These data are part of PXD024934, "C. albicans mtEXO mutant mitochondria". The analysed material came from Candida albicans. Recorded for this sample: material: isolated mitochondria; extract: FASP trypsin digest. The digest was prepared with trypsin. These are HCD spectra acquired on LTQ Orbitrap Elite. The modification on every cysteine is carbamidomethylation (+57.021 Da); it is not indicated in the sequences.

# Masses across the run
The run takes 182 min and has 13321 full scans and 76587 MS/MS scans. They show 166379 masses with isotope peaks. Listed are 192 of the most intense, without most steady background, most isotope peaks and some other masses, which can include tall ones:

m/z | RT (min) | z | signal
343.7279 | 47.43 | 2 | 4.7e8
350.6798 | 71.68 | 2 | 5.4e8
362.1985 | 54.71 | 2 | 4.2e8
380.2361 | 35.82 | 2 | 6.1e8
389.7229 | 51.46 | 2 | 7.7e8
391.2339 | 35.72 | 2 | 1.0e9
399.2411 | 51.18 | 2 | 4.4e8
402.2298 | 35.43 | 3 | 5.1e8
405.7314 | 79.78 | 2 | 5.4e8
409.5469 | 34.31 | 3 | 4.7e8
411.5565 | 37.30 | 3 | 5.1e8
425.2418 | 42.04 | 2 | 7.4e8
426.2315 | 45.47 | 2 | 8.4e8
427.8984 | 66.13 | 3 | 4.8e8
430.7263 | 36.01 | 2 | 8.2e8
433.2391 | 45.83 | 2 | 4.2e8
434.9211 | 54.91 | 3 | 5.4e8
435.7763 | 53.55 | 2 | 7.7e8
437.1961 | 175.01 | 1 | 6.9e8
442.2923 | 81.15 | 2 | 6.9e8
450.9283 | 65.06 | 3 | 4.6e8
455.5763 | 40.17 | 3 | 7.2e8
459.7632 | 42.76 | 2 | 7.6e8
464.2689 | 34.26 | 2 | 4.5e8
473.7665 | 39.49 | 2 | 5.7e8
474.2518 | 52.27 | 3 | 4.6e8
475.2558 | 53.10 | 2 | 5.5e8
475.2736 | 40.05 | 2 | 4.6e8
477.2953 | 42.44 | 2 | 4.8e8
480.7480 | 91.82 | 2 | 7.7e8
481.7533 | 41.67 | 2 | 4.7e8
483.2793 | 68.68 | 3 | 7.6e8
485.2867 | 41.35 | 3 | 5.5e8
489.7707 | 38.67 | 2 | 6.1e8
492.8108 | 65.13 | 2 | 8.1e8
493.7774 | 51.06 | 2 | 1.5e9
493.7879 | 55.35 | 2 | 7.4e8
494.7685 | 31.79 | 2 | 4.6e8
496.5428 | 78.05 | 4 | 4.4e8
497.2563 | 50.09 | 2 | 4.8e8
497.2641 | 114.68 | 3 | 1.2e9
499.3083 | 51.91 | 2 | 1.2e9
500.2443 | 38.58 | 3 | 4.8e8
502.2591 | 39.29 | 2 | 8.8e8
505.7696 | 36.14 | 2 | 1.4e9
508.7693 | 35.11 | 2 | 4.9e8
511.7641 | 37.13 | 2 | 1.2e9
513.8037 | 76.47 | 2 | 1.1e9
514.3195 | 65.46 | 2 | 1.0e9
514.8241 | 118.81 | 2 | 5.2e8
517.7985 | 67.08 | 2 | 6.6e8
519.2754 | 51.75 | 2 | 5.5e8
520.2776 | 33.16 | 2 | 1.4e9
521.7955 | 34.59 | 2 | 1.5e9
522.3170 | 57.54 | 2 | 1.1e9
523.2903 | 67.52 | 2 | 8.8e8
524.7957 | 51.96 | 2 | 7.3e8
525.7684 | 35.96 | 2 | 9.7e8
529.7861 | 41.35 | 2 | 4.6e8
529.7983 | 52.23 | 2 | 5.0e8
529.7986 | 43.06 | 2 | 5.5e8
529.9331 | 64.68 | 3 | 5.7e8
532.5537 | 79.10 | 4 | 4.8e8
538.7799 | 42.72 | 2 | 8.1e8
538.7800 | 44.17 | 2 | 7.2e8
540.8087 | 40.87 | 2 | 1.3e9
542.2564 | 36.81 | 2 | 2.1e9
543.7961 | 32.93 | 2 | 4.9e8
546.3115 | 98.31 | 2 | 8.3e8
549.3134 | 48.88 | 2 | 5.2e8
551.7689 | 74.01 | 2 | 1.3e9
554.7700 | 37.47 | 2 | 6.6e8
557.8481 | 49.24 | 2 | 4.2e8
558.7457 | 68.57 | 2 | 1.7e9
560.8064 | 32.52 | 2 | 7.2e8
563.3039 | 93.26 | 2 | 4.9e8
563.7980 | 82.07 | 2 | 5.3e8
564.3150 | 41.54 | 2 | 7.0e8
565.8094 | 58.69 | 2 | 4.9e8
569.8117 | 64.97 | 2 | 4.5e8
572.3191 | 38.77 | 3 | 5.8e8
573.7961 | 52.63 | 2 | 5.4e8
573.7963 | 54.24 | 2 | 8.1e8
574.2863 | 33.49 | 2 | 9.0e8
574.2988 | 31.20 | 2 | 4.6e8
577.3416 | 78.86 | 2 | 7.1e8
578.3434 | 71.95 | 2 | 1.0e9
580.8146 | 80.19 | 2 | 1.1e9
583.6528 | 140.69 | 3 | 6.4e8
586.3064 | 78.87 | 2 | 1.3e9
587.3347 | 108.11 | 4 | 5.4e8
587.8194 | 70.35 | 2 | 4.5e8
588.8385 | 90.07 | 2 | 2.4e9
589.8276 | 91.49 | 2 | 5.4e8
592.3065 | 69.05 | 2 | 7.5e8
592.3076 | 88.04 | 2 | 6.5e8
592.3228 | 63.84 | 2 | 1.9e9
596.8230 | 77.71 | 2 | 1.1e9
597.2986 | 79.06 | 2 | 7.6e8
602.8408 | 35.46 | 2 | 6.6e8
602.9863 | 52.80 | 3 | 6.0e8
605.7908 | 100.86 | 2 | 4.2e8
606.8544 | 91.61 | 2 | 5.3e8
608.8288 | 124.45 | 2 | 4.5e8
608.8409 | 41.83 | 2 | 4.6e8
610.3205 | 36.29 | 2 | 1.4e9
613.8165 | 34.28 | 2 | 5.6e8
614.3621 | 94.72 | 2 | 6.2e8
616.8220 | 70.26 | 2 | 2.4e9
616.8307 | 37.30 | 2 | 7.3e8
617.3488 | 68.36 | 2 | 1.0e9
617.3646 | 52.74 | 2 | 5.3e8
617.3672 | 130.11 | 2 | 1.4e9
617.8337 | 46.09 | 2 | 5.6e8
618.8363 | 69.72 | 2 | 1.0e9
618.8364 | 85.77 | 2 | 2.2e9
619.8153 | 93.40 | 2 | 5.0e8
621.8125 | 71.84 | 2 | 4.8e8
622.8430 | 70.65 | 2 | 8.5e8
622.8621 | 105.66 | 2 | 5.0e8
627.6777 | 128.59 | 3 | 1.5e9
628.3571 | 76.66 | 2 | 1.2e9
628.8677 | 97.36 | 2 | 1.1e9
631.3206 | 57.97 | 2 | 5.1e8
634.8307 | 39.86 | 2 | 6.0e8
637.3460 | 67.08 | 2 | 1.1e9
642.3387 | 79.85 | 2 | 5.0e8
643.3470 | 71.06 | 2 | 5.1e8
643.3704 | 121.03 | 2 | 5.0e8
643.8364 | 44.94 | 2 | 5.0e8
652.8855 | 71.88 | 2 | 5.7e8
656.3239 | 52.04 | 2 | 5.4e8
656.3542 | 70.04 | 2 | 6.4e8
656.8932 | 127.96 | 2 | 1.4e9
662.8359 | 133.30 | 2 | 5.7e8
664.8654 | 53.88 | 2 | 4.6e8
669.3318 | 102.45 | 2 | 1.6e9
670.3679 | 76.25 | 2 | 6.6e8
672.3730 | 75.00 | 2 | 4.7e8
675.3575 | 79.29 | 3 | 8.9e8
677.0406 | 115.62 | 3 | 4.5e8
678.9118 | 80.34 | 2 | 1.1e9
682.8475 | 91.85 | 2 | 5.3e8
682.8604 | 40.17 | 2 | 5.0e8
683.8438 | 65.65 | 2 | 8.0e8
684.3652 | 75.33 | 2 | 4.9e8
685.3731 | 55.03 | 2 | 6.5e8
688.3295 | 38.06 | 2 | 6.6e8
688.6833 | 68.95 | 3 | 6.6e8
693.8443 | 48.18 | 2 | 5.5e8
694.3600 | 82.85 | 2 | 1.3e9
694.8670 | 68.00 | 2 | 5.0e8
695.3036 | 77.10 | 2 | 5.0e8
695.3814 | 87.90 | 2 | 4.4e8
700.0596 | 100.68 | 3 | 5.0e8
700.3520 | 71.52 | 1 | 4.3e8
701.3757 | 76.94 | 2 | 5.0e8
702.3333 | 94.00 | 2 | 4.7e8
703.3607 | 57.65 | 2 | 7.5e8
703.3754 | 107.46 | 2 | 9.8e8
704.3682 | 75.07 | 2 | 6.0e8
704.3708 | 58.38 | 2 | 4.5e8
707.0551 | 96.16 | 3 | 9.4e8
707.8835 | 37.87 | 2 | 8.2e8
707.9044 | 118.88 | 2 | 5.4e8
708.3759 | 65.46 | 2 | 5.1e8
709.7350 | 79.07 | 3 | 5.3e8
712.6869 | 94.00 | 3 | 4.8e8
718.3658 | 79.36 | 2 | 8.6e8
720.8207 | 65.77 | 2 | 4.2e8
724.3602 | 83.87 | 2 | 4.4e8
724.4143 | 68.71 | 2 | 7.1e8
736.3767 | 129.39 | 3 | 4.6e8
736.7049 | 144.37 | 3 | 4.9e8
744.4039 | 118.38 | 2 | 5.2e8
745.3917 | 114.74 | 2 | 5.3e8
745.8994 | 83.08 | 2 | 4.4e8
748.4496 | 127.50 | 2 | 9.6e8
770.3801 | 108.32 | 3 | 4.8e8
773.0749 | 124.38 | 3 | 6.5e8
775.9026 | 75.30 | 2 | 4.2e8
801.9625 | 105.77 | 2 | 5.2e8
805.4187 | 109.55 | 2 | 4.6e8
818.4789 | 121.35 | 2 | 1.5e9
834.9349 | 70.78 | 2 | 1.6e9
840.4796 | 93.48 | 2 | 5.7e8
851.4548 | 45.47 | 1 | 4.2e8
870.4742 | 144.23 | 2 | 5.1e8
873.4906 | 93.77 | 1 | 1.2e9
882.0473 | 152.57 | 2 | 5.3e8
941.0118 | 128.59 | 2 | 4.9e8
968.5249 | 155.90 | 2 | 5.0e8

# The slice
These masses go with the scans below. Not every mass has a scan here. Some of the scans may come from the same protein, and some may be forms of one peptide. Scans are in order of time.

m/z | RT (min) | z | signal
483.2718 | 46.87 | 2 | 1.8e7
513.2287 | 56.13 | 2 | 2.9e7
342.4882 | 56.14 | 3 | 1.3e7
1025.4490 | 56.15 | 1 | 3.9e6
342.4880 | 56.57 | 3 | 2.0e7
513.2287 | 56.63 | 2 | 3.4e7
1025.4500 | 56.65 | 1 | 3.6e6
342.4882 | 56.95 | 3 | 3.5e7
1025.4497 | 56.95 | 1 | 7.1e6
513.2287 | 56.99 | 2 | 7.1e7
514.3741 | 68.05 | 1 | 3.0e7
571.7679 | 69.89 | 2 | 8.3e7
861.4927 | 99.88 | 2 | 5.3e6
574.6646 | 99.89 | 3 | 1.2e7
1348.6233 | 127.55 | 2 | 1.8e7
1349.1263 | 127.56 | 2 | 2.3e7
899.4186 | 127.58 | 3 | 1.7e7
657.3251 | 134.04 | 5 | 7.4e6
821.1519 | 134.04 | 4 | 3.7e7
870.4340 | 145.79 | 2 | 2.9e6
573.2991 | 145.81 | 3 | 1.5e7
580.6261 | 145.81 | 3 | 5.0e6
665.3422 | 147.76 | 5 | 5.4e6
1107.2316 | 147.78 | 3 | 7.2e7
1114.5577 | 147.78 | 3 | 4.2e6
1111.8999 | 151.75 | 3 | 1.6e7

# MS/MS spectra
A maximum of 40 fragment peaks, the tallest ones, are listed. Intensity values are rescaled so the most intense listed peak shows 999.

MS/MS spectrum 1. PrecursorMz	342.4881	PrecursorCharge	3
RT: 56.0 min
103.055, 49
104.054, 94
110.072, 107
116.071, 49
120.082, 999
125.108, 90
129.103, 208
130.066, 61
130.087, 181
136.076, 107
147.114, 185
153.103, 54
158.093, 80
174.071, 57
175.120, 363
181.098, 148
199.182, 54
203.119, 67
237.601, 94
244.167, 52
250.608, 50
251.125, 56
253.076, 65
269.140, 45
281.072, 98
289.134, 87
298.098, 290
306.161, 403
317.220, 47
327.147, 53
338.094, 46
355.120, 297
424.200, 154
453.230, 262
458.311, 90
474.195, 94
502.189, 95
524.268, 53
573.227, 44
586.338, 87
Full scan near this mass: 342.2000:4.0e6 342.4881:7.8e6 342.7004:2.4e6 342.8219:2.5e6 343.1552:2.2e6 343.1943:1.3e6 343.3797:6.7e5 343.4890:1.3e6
Identified fragments: 175.120 [y(1) +R], 306.161 [y(2) +M], 453.230 [y(3) +F], 524.268 [y(4) +A], 298.098 [b(2) +CH], 355.120 [b(3) +G], 502.189 [b(4) +F], 573.227 [b(5) +A], 158.093 [y(1)-17], 289.134 [y(2)-17], 474.195 [a(4)], 104.054 [immonium M], 110.072 [immonium H], 120.082 [immonium F]
What it could be:
1) CHGFAFMR 0.99
Protein: Pyruvate dehydrogenase E1 component subunit alpha (PDA1, Q5A0Z9)

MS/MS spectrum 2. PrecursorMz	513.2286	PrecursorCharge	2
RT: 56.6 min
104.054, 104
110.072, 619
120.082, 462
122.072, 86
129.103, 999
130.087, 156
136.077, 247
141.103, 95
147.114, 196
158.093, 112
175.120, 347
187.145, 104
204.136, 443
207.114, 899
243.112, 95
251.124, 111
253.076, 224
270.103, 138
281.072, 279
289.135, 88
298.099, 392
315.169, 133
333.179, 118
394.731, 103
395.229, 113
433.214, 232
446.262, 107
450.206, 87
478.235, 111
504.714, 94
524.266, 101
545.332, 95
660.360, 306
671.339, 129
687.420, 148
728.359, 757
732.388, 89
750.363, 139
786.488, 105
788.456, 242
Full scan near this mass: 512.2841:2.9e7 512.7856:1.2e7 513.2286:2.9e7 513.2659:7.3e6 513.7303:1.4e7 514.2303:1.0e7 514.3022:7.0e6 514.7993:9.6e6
The same neutral mass as scan 1, at another charge. Shared peaks include scan 1's b(2), y(1) and y(4).
Identified fragments: 175.120 [y(1) +R], 524.266 [y(4) +AFM], 671.339 [y(5) +F], 728.359 [y(6) +G], 433.214 [y(7)^2+ +H], 298.099 [b(2) +CH], 158.093 [y(1)-17], 289.135 [y(2)-17], 270.103 [a(2)], 504.714 [p-17^2+], 104.054 [immonium M], 110.072 [immonium H], 120.082 [immonium F]
What it could be:
1) CHGFAFMR 0.99
Protein: Pyruvate dehydrogenase E1 component subunit alpha (PDA1, Q5A0Z9)
Probable co-eluting peptide: SFKDVLEGK, charge 2, m/z 511.78; its peaks: 147.114 [y(1)], 204.136 [y(2)], 333.179 [y(3)], 446.262 [y(4)], 478.235 [b(4)], 545.332 [y(5)], 660.360 [y(6)], 788.456 [y(7)]

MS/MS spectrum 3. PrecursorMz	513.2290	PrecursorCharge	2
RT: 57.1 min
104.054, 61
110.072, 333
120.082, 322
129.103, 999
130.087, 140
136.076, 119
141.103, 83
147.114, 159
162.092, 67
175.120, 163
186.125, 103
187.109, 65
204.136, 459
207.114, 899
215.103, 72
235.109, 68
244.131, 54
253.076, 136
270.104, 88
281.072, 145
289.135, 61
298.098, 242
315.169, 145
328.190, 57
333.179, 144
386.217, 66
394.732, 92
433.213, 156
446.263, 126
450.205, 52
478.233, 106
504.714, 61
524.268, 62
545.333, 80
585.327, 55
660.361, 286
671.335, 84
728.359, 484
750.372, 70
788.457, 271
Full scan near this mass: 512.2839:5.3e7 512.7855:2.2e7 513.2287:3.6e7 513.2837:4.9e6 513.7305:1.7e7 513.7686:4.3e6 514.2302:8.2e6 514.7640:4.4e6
Same precursor as scan 2. The peaks in common include that scan's b(2), y(1), y(4), y(5), y(6) and y(7)^2+.
Identified fragments: 175.120 [y(1) +R], 524.268 [y(4) +AFM], 671.335 [y(5) +F], 728.359 [y(6) +G], 433.213 [y(7)^2+ +H], 298.098 [b(2) +CH], 289.135 [y(2)-17], 270.104 [a(2)], 504.714 [p-17^2+], 104.054 [immonium M], 110.072 [immonium H], 120.082 [immonium F]
What it could be:
1) CHGFAFMR 0.99
Protein: Pyruvate dehydrogenase E1 component subunit alpha (PDA1, Q5A0Z9)
Probable co-eluting peptide: SFKDVLEGK, charge 2, m/z 511.78; its peaks: 147.114 [y(1)], 204.136 [y(2)], 235.109 [b(2)], 333.179 [y(3)], 446.263 [y(4)], 478.233 [b(4)], 545.333 [y(5)], 660.361 [y(6)], 788.457 [y(7)]

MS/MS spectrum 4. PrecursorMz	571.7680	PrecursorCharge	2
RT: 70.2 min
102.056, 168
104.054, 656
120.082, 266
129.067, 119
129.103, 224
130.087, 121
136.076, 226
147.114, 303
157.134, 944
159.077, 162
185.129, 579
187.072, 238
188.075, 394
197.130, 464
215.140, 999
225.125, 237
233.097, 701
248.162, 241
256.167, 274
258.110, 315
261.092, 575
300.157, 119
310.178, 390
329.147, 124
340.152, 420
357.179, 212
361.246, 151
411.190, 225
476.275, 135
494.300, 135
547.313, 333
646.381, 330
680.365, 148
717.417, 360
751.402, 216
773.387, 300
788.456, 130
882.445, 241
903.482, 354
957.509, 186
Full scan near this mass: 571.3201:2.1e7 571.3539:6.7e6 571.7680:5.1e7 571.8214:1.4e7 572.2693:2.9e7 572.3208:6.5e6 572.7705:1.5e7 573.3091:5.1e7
Identified fragments: 147.114 [y(1) +K], 310.178 [y(2) +Y], 494.300 [y(4) +AL], 680.365 [y(6) +AD], 751.402 [y(7) +A], 882.445 [y(8) +M], 261.092 [b(2) +ME], 129.103 [y(1)-18], 130.087 [y(1)-17], 233.097 [a(2)], 258.110 [int AAD], 300.157 [int DAL], 329.147 [int AADA], 102.056 [immonium E], 104.054 [immonium M], 136.076 [immonium Y]
What it could be:
1) MEMAADALYK 0.99
Protein: Pyruvate dehydrogenase E1 component subunit alpha (PDA1, Q5A0Z9)

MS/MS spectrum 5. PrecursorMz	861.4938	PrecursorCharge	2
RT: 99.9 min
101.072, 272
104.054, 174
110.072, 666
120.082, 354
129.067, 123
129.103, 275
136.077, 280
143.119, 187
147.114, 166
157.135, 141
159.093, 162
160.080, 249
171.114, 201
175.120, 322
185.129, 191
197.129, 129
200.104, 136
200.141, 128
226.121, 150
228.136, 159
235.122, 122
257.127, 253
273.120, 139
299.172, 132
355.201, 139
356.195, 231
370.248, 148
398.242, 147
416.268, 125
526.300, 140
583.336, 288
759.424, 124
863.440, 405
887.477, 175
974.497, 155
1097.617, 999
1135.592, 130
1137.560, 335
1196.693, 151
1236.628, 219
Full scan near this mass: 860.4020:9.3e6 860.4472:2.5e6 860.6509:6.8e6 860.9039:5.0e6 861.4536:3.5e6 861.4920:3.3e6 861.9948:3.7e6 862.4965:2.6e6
Identified fragments: 147.114 [y(1) +K], 759.424 [y(7)], 887.477 [y(9) +GA], 1097.617 [y(11) +PL], 1196.693 [y(12) +V], 171.114 [b(2) +GI], 398.242 [b(5) +VGA], 526.300 [b(6) +Q], 129.103 [y(1)-18], 143.119 [a(2)], 370.248 [a(5)], 228.136 [int VGA], 257.127 [int GAQ], 299.172 [int AQV], 356.195 [int VGAQ], 101.072 [immonium Q], 110.072 [immonium H], 120.082 [immonium F]
What it could be:
1) GIVGAQVPLGAGLAFSHK 0.90
Protein: Pyruvate dehydrogenase E1 component subunit alpha (PDA1, Q5A0Z9)

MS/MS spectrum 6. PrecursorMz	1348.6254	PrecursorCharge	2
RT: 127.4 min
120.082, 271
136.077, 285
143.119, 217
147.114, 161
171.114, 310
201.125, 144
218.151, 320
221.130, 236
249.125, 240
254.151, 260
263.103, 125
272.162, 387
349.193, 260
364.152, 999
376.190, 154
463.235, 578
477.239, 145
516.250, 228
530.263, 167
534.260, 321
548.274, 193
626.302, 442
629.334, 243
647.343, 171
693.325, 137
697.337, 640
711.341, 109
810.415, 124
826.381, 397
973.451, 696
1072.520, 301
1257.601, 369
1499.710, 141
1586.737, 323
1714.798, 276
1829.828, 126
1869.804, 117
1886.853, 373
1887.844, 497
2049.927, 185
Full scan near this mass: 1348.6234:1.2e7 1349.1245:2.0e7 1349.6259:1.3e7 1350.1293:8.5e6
Identified fragments: 147.114 [y(1) +K], 218.151 [y(2) +A], 349.193 [y(3) +M], 463.235 [y(4) +N], 626.302 [y(5) +Y], 697.337 [y(6) +A], 826.381 [y(7) +E], 973.451 [y(8) +F], 1072.520 [y(9) +V], 1257.601 [y(11) +GQ], 1499.710 [y(13) +NQ], 1586.737 [y(14) +S], 1714.798 [y(16) +GA], 1829.828 [y(17) +D], 1886.853 [y(18) +G], 2049.927 [y(19) +Y], 171.114 [b(2) +AV], 272.162 [b(3) +T], 534.260 [b(5) +FD], 647.343 [b(6) +L], 810.415 [b(7) +Y], 201.125 [y(2)-17], 1869.804 [y(18)-17], 254.151 [b(3)-18], 516.250 [b(5)-18], 629.334 [b(6)-18], 143.119 [a(2)], 221.130 [int TF-28], 249.125 [int TF], 263.103 [int FD], 364.152 [int TFD], 376.190 [int FDL], 477.239 [int TFDL], 120.082 [immonium F], 136.077 [immonium Y], 1887.844 [y(18) isotope]
What it could be:
1) AVTFDLYGDGASNQGQVFEAYNMAK 0.99
Protein: Pyruvate dehydrogenase E1 component subunit alpha (PDA1, Q5A0Z9)

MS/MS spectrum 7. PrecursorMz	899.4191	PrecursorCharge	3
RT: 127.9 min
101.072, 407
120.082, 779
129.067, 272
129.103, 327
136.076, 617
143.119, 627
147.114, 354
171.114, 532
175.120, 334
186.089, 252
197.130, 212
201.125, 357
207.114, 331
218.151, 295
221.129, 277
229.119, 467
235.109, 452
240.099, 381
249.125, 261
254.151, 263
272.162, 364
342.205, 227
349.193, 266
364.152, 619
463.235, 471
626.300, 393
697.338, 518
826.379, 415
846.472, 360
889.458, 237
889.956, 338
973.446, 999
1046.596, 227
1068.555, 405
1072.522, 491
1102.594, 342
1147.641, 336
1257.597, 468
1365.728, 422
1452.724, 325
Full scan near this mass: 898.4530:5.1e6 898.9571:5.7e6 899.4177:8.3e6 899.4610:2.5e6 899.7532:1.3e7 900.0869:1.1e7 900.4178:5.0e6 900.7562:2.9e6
Same neutral mass as scan 6, in a different charge state and at about the same time. Recurring here: scan 6's y(3), y(4), y(5), y(6), y(7), y(8), y(9) and y(11).
Identified fragments: 147.114 [y(1) +K], 218.151 [y(2) +A], 349.193 [y(3) +M], 463.235 [y(4) +N], 626.300 [y(5) +Y], 697.338 [y(6) +A], 826.379 [y(7) +E], 973.446 [y(8) +F], 1072.522 [y(9) +V], 1257.597 [y(11) +GQ], 171.114 [b(2) +AV], 272.162 [b(3) +T], 129.103 [y(1)-18], 201.125 [y(2)-17], 254.151 [b(3)-18], 143.119 [a(2)], 129.067 [int GA], 186.089 [int QG], 207.114 [int AY-28], 221.129 [int TF-28], 229.119 [int DL], 235.109 [int AY], 249.125 [int TF], 364.152 [int TFD], 101.072 [immonium Q], 120.082 [immonium F], 136.076 [immonium Y]
What it could be:
1) AVTFDLYGDGASNQGQVFEAYNMAK 0.99
Protein: Pyruvate dehydrogenase E1 component subunit alpha (PDA1, Q5A0Z9)

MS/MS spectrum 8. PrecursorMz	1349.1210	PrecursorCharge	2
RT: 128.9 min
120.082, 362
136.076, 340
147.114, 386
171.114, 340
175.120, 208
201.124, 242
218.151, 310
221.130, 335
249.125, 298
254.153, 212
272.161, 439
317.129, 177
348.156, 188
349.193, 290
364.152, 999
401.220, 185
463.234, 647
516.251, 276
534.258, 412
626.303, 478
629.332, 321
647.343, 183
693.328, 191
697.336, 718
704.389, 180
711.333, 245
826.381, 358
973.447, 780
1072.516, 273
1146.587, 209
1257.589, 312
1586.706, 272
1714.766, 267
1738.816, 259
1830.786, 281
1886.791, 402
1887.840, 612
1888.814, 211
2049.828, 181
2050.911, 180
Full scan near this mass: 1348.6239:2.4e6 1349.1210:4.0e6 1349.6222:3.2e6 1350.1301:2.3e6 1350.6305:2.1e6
Relative to scan 6, the neutral mass is about 0.99 Da heavier. Shared peaks include scan 6's y(3), y(4), y(5), y(6), y(7), y(8), y(9) and y(11). Moved by the same mass: that scan's y(17) to 1830.786, y(18) to 1887.840, y(19) to 2050.911.
Identified fragments: 147.114 [y(1) +K], 218.151 [y(2) +A], 349.193 [y(3) +M], 463.234 [y(4) +N], 626.303 [y(5) +Y], 697.336 [y(6) +A], 826.381 [y(7) +E], 973.447 [y(8) +F], 1072.516 [y(9) +V], 1257.589 [y(11) +GQ], 693.328 [y(12)^2+ +Q], 1830.786 [y(17)], 1887.840 [y(18) +G], 2050.911 [y(19) +Y], 171.114 [b(2) +AV], 272.161 [b(3) +T], 534.258 [b(5) +FD], 647.343 [b(6) +L], 201.124 [y(2)-17], 254.153 [b(3)-18], 401.220 [b(4)-18], 516.251 [b(5)-18], 629.332 [b(6)-18], 221.130 [int TF-28], 249.125 [int TF], 317.129 [int NMA], 348.156 [int FEA], 364.152 [int TFD], 120.082 [immonium F], 136.076 [immonium Y]
What it could be:
1) AVTFDLYGDGASN(deam)QGQVFEAYNMAK 0.70
2) AVTFDLYGDGASNQ(deam)GQVFEAYNMAK 0.15
The site of the modification is ambiguous.
Protein: Pyruvate dehydrogenase E1 component subunit alpha (PDA1, Q5A0Z9)

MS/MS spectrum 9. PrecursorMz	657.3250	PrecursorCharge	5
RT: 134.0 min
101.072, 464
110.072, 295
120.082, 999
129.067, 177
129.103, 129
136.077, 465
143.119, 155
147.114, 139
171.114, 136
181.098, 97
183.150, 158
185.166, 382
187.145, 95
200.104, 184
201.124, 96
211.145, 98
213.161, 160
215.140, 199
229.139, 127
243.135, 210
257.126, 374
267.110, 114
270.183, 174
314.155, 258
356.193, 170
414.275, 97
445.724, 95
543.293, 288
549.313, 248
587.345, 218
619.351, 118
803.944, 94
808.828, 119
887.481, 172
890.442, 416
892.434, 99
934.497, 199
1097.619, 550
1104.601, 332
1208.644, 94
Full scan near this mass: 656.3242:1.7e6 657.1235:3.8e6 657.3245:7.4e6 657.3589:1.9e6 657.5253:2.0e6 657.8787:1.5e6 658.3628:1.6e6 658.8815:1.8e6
Identified fragments: 147.114 [y(1) +K], 887.481 [y(9)], 1097.619 [y(11) +PL], 549.313 [y(11)^2+], 808.828 [b(16)^2+], 129.103 [y(1)-18], 257.126 [int GAQ], 270.183 [int GIV], 356.193 [int VGAQ], 101.072 [immonium Q], 110.072 [immonium H], 120.082 [immonium F], 136.077 [immonium Y]
What it could be:
1) GGSMHMFTN(deam)GFYGGNGIVGAQVPLGAGLAFSHK at M+2 0.35
2) GGSMHMFTNGFYGGN(deam)GIVGAQVPLGAGLAFSHK at M+2 0.25
Protein: Pyruvate dehydrogenase E1 component subunit alpha (PDA1, Q5A0Z9), if the peptide is right

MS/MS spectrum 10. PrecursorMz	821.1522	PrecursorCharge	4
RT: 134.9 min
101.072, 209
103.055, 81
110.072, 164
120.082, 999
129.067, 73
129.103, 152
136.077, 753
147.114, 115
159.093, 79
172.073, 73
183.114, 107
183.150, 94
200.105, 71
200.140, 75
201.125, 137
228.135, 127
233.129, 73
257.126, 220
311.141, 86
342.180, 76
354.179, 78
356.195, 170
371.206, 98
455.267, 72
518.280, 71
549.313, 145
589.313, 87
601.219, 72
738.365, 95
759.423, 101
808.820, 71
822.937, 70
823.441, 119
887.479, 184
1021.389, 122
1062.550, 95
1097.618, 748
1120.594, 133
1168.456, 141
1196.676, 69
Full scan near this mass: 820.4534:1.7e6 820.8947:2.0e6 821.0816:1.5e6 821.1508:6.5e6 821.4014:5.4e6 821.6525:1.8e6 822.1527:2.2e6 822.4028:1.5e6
Identified fragments: 147.114 [y(1) +K], 371.206 [y(3) +SH], 518.280 [y(4) +F], 589.313 [y(5) +A], 759.423 [y(7) +GL], 887.479 [y(9) +GA], 1097.618 [y(11) +PL], 549.313 [y(11)^2+], 1196.676 [y(12) +V], 601.219 [b(6)], 1021.389 [b(10)], 1168.456 [b(11) +F], 808.820 [b(16)^2+], 129.103 [y(1)-18], 354.179 [y(3)-17], 129.067 [int GA], 172.073 [int GN], 200.105 [int AQ], 200.140 [int QV-28], 228.135 [int QV], 257.126 [int GAQ], 311.141 [int FY], 342.180 [int GNGI], 356.195 [int VGAQ], 101.072 [immonium Q], 110.072 [immonium H], 120.082 [immonium F], 136.077 [immonium Y]
What it could be:
1) GGSMHMFTN(deam)GFYGGNGIVGAQVPLGAGLAFSHK at M+1 0.90
Protein: Pyruvate dehydrogenase E1 component subunit alpha (PDA1, Q5A0Z9)

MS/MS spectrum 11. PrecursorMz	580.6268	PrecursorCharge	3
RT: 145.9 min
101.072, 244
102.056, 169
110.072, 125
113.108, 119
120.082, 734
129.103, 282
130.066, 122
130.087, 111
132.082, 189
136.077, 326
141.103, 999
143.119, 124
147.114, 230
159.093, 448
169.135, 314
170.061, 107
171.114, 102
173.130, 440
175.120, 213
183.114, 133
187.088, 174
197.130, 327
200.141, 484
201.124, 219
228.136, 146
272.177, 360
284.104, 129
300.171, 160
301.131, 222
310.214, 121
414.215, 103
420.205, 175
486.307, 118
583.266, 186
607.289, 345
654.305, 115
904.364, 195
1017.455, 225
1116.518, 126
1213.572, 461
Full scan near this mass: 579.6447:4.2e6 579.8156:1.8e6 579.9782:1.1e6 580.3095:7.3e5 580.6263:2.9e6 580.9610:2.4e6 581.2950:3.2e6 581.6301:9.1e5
Identified fragments: 147.114 [y(1) +K], 904.364 [y(7)], 1017.455 [y(8) +I], 1116.518 [y(9) +V], 1213.572 [y(10) +P], 607.289 [y(10)^2+], 300.171 [b(2) +LW], 414.215 [b(3) +N], 129.103 [y(1)-18], 130.087 [y(1)-17], 272.177 [a(2)], 310.214 [int LPV], 120.082 [immonium F], 159.093 [immonium W]
What it could be:
1) LWNLPVIFACENNK with a sodium ion in place of a proton (+21.982 Da); the site is not settled 0.90
Protein: Pyruvate dehydrogenase E1 component subunit alpha (PDA1, Q5A0Z9)

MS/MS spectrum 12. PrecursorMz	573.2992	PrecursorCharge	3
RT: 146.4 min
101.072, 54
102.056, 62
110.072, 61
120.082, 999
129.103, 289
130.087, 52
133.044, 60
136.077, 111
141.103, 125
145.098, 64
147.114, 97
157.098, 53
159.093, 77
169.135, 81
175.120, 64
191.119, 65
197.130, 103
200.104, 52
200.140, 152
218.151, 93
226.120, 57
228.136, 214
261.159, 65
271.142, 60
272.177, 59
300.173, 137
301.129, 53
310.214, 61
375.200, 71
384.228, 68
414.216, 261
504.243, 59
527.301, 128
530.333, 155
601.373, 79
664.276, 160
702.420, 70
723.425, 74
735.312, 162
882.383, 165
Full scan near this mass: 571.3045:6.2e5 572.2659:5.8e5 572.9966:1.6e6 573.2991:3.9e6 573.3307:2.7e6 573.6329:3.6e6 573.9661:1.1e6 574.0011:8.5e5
Compared with scan 11, this peptide measures about 21.98 Da lighter. Shared peaks include that scan's b(2), b(3) and y(1). Moved by the same mass: that scan's y(7) to 882.383.
Identified fragments: 147.114 [y(1) +K], 261.159 [y(2) +N], 375.200 [y(3) +N], 504.243 [y(4) +E], 664.276 [y(5) +C], 735.312 [y(6) +A], 882.383 [y(7) +F], 300.173 [b(2) +LW], 414.216 [b(3) +N], 527.301 [b(4) +L], 723.425 [b(6) +PV], 129.103 [y(1)-18], 130.087 [y(1)-17], 272.177 [a(2)], 169.135 [int PV-28], 197.130 [int PV], 200.140 [int NL-28], 228.136 [int NL], 301.129 [int WN], 310.214 [int LPV], 102.056 [immonium E], 120.082 [immonium F], 133.044 [immonium C(cam)], 159.093 [immonium W]
What it could be:
1) LWNLPVIFACENNK 0.99
Protein: Pyruvate dehydrogenase E1 component subunit alpha (PDA1, Q5A0Z9)
Probable co-eluting peptide: GVINIVSGFGATAGAAIAK, charge 3, m/z 573.00; its peaks: 157.098 [b(2)], 218.151 [y(2)], 384.228 [b(4)], 530.333 [y(6)], 601.373 [y(7)], 702.420 [y(8)]

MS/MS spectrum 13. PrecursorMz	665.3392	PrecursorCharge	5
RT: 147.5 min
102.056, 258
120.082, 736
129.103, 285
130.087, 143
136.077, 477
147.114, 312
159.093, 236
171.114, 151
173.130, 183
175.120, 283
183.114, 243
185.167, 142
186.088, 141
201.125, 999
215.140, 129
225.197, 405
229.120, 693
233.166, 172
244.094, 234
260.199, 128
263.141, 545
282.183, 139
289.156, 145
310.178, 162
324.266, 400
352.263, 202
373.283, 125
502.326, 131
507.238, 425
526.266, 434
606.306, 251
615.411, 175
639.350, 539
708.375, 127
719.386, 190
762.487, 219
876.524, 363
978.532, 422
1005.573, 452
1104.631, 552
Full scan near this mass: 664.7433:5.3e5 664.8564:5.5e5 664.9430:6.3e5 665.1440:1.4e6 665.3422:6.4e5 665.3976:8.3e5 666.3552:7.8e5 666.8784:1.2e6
Identified fragments: 175.120 [y(1) +R], 526.266 [y(4) +TSY], 639.350 [y(5) +I], 719.386 [y(13)^2+], 102.056 [immonium E], 120.082 [immonium F], 136.077 [immonium Y]
What it could be:
1) GFCHLSVGQEAIAVGIEN(deam)AITPTDTVITSYR at M+2 0.45
2) GFCHLSVGQ(deam)EAIAVGIENAITPTDTVITSYR at M+2 0.10
Protein: Pyruvate dehydrogenase E1 component subunit alpha (PDA1, Q5A0Z9), if the peptide is right

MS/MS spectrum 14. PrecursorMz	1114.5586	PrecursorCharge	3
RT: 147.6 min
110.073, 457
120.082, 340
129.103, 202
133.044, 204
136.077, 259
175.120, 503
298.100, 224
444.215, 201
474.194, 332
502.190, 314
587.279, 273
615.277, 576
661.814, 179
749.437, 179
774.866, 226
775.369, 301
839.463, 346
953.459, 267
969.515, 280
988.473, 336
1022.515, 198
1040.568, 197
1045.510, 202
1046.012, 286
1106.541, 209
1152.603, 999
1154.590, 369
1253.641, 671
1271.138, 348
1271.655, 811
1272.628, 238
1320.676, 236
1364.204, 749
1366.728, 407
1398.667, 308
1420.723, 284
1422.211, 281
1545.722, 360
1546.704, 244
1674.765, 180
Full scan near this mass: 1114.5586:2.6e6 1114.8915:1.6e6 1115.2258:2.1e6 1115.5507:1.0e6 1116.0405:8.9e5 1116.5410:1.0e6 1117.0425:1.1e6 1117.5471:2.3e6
Identified fragments: 175.120 [y(1) +R], 839.463 [y(7)], 1152.603 [y(10) +PTD], 1253.641 [y(11) +T], 1366.728 [y(12) +I], 1271.138 [y(24)^2+], 1320.676 [y(25)^2+ +V], 1364.204 [y(26)^2+ +S], 1420.723 [y(27)^2+ +L], 502.190 [b(4)], 615.277 [b(5) +L], 774.866 [b(15)^2+], 988.473 [b(19)^2+], 474.194 [a(4)], 587.279 [a(5)], 298.100 [int CH], 110.073 [immonium H], 120.082 [immonium F], 133.044 [immonium C(cam)], 136.077 [immonium Y], 775.369 [b(15)^2+ isotope]
What it could be:
1) GFCHLSVGQEAIAVGIENAITPTDTVITSYR with a sodium ion in place of a proton (+21.982 Da); the site is not settled 0.40
Protein: Pyruvate dehydrogenase E1 component subunit alpha (PDA1, Q5A0Z9), if the peptide is right

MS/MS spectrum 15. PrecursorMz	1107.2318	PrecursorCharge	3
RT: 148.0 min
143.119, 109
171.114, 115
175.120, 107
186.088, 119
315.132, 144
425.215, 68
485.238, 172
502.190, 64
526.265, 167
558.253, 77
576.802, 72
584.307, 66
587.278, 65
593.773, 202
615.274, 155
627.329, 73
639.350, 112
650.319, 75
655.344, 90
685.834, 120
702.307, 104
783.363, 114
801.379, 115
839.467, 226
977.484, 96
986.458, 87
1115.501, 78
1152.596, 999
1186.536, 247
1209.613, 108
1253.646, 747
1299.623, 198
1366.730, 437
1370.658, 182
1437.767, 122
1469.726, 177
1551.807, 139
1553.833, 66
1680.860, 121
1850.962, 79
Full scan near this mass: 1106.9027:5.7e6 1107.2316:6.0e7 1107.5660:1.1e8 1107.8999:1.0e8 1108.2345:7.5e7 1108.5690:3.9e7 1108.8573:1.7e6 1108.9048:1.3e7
Identified fragments: 175.120 [y(1) +R], 425.215 [y(3) +SY], 526.265 [y(4) +T], 639.350 [y(5) +I], 839.467 [y(7) +TV], 1152.596 [y(10) +PTD], 576.802 [y(10)^2+], 1253.646 [y(11) +T], 627.329 [y(11)^2+], 1366.730 [y(12) +I], 1437.767 [y(13) +A], 1551.807 [y(14) +N], 1680.860 [y(15) +E], 1850.962 [y(17) +GI], 502.190 [b(4)], 615.274 [b(5) +L], 702.307 [b(6) +S], 801.379 [b(7) +V], 986.458 [b(9) +GQ], 1115.501 [b(10) +E], 558.253 [b(10)^2+], 1186.536 [b(11) +A], 593.773 [b(11)^2+], 1299.623 [b(12) +I], 650.319 [b(12)^2+], 1370.658 [b(13) +A], 685.834 [b(13)^2+], 1469.726 [b(14) +V], 977.484 [b(19)^2+], 783.363 [b(7)-18], 587.278 [a(5)], 143.119 [int AV-28], 171.114 [int AV], 186.088 [int GQ], 315.132 [int GQE]
What it could be:
1) GFCHLSVGQEAIAVGIENAITPTDTVITSYR 0.99
Protein: Pyruvate dehydrogenase E1 component subunit alpha (PDA1, Q5A0Z9)

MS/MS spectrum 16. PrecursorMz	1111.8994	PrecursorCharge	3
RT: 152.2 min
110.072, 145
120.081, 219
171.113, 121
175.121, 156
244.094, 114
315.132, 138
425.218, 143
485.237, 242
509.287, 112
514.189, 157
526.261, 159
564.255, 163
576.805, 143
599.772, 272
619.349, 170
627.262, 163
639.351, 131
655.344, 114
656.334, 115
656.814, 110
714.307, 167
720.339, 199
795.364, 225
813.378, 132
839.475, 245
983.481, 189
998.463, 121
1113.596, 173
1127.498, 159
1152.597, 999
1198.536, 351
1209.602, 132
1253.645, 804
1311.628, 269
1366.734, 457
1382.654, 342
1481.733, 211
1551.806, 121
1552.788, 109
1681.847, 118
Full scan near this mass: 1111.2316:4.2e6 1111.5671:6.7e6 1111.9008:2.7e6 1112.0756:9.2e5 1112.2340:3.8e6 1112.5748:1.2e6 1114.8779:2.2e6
Identified fragments: 175.121 [y(1) +R], 425.218 [y(3) +SY], 526.261 [y(4) +T], 639.351 [y(5) +I], 839.475 [y(7) +TV], 1152.597 [y(10) +PTD], 576.805 [y(10)^2+], 1253.645 [y(11) +T], 1366.734 [y(12) +I], 1551.806 [y(14) +NA], 171.113 [int AV], 244.094 [int EN], 315.132 [int ENA], 110.072 [immonium H], 120.081 [immonium F]
What it could be:
1) GFCHLSVGQE(me)AIAVGIENAITPTDTVITSYR 0.15
2) GFCHLSVGQEAIAVGIE(me)NAITPTDTVITSYR 0.15
The site of the modification is ambiguous.
Protein: Pyruvate dehydrogenase E1 component subunit alpha (PDA1, Q5A0Z9), if the peptide is right

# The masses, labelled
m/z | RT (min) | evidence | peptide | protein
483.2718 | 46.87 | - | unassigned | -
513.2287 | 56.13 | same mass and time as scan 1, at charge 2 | CHGFAFMR | PDA1
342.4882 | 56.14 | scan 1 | CHGFAFMR | PDA1
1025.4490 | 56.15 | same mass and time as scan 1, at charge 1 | CHGFAFMR | PDA1
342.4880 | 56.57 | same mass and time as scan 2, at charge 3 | CHGFAFMR | PDA1
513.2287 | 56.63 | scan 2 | CHGFAFMR | PDA1
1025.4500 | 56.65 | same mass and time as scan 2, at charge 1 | CHGFAFMR | PDA1
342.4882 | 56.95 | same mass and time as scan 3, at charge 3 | CHGFAFMR | PDA1
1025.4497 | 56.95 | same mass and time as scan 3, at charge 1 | CHGFAFMR | PDA1
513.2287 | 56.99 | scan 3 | CHGFAFMR | PDA1
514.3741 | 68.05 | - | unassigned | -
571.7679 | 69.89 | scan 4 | MEMAADALYK | PDA1
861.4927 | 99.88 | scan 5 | GIVGAQVPLGAGLAFSHK | PDA1
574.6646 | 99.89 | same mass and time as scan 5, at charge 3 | GIVGAQVPLGAGLAFSHK | PDA1
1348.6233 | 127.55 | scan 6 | AVTFDLYGDGASNQGQVFEAYNMAK | PDA1
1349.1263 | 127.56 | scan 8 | AVTFDLYGDGASN(deam)QGQVFEAYNMAK (site uncertain) | PDA1
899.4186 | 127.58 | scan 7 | AVTFDLYGDGASNQGQVFEAYNMAK | PDA1
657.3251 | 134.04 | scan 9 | GGSMHMFTN(deam)GFYGGNGIVGAQVPLGAGLAFSHK at M+2 (only a guess) | PDA1, if the peptide is right
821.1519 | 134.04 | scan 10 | GGSMHMFTN(deam)GFYGGNGIVGAQVPLGAGLAFSHK at M+1 | PDA1
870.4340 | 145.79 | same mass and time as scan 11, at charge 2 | LWNLPVIFACENNK with a sodium ion in place of a proton (+21.982 Da) (unlocalised) | PDA1
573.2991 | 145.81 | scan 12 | LWNLPVIFACENNK | PDA1
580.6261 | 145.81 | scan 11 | LWNLPVIFACENNK with a sodium ion in place of a proton (+21.982 Da) (unlocalised) | PDA1
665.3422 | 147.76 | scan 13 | GFCHLSVGQEAIAVGIEN(deam)AITPTDTVITSYR at M+2 (only a guess) | PDA1, if the peptide is right
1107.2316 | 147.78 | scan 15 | GFCHLSVGQEAIAVGIENAITPTDTVITSYR | PDA1
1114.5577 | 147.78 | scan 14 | GFCHLSVGQEAIAVGIENAITPTDTVITSYR plus a sodium ion in place of a proton (+21.982 Da), site not determined (only a guess) | PDA1, if the peptide is right
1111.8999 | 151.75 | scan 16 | GFCHLSVGQE(me)AIAVGIENAITPTDTVITSYR (only a guess) | PDA1, if the peptide is right

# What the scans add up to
- Scans 1, 2, 3, 4, 5, 6, 7, 8, 10, 11, 12 and 15: 7 peptides of Pyruvate dehydrogenase E1 component subunit alpha (PDA1, Q5A0Z9). These scans cover residues 74-83, 89-127, 150-182 and 188-226 of its 401 residues. Scans 9, 13, 14 and 16 may belong here too.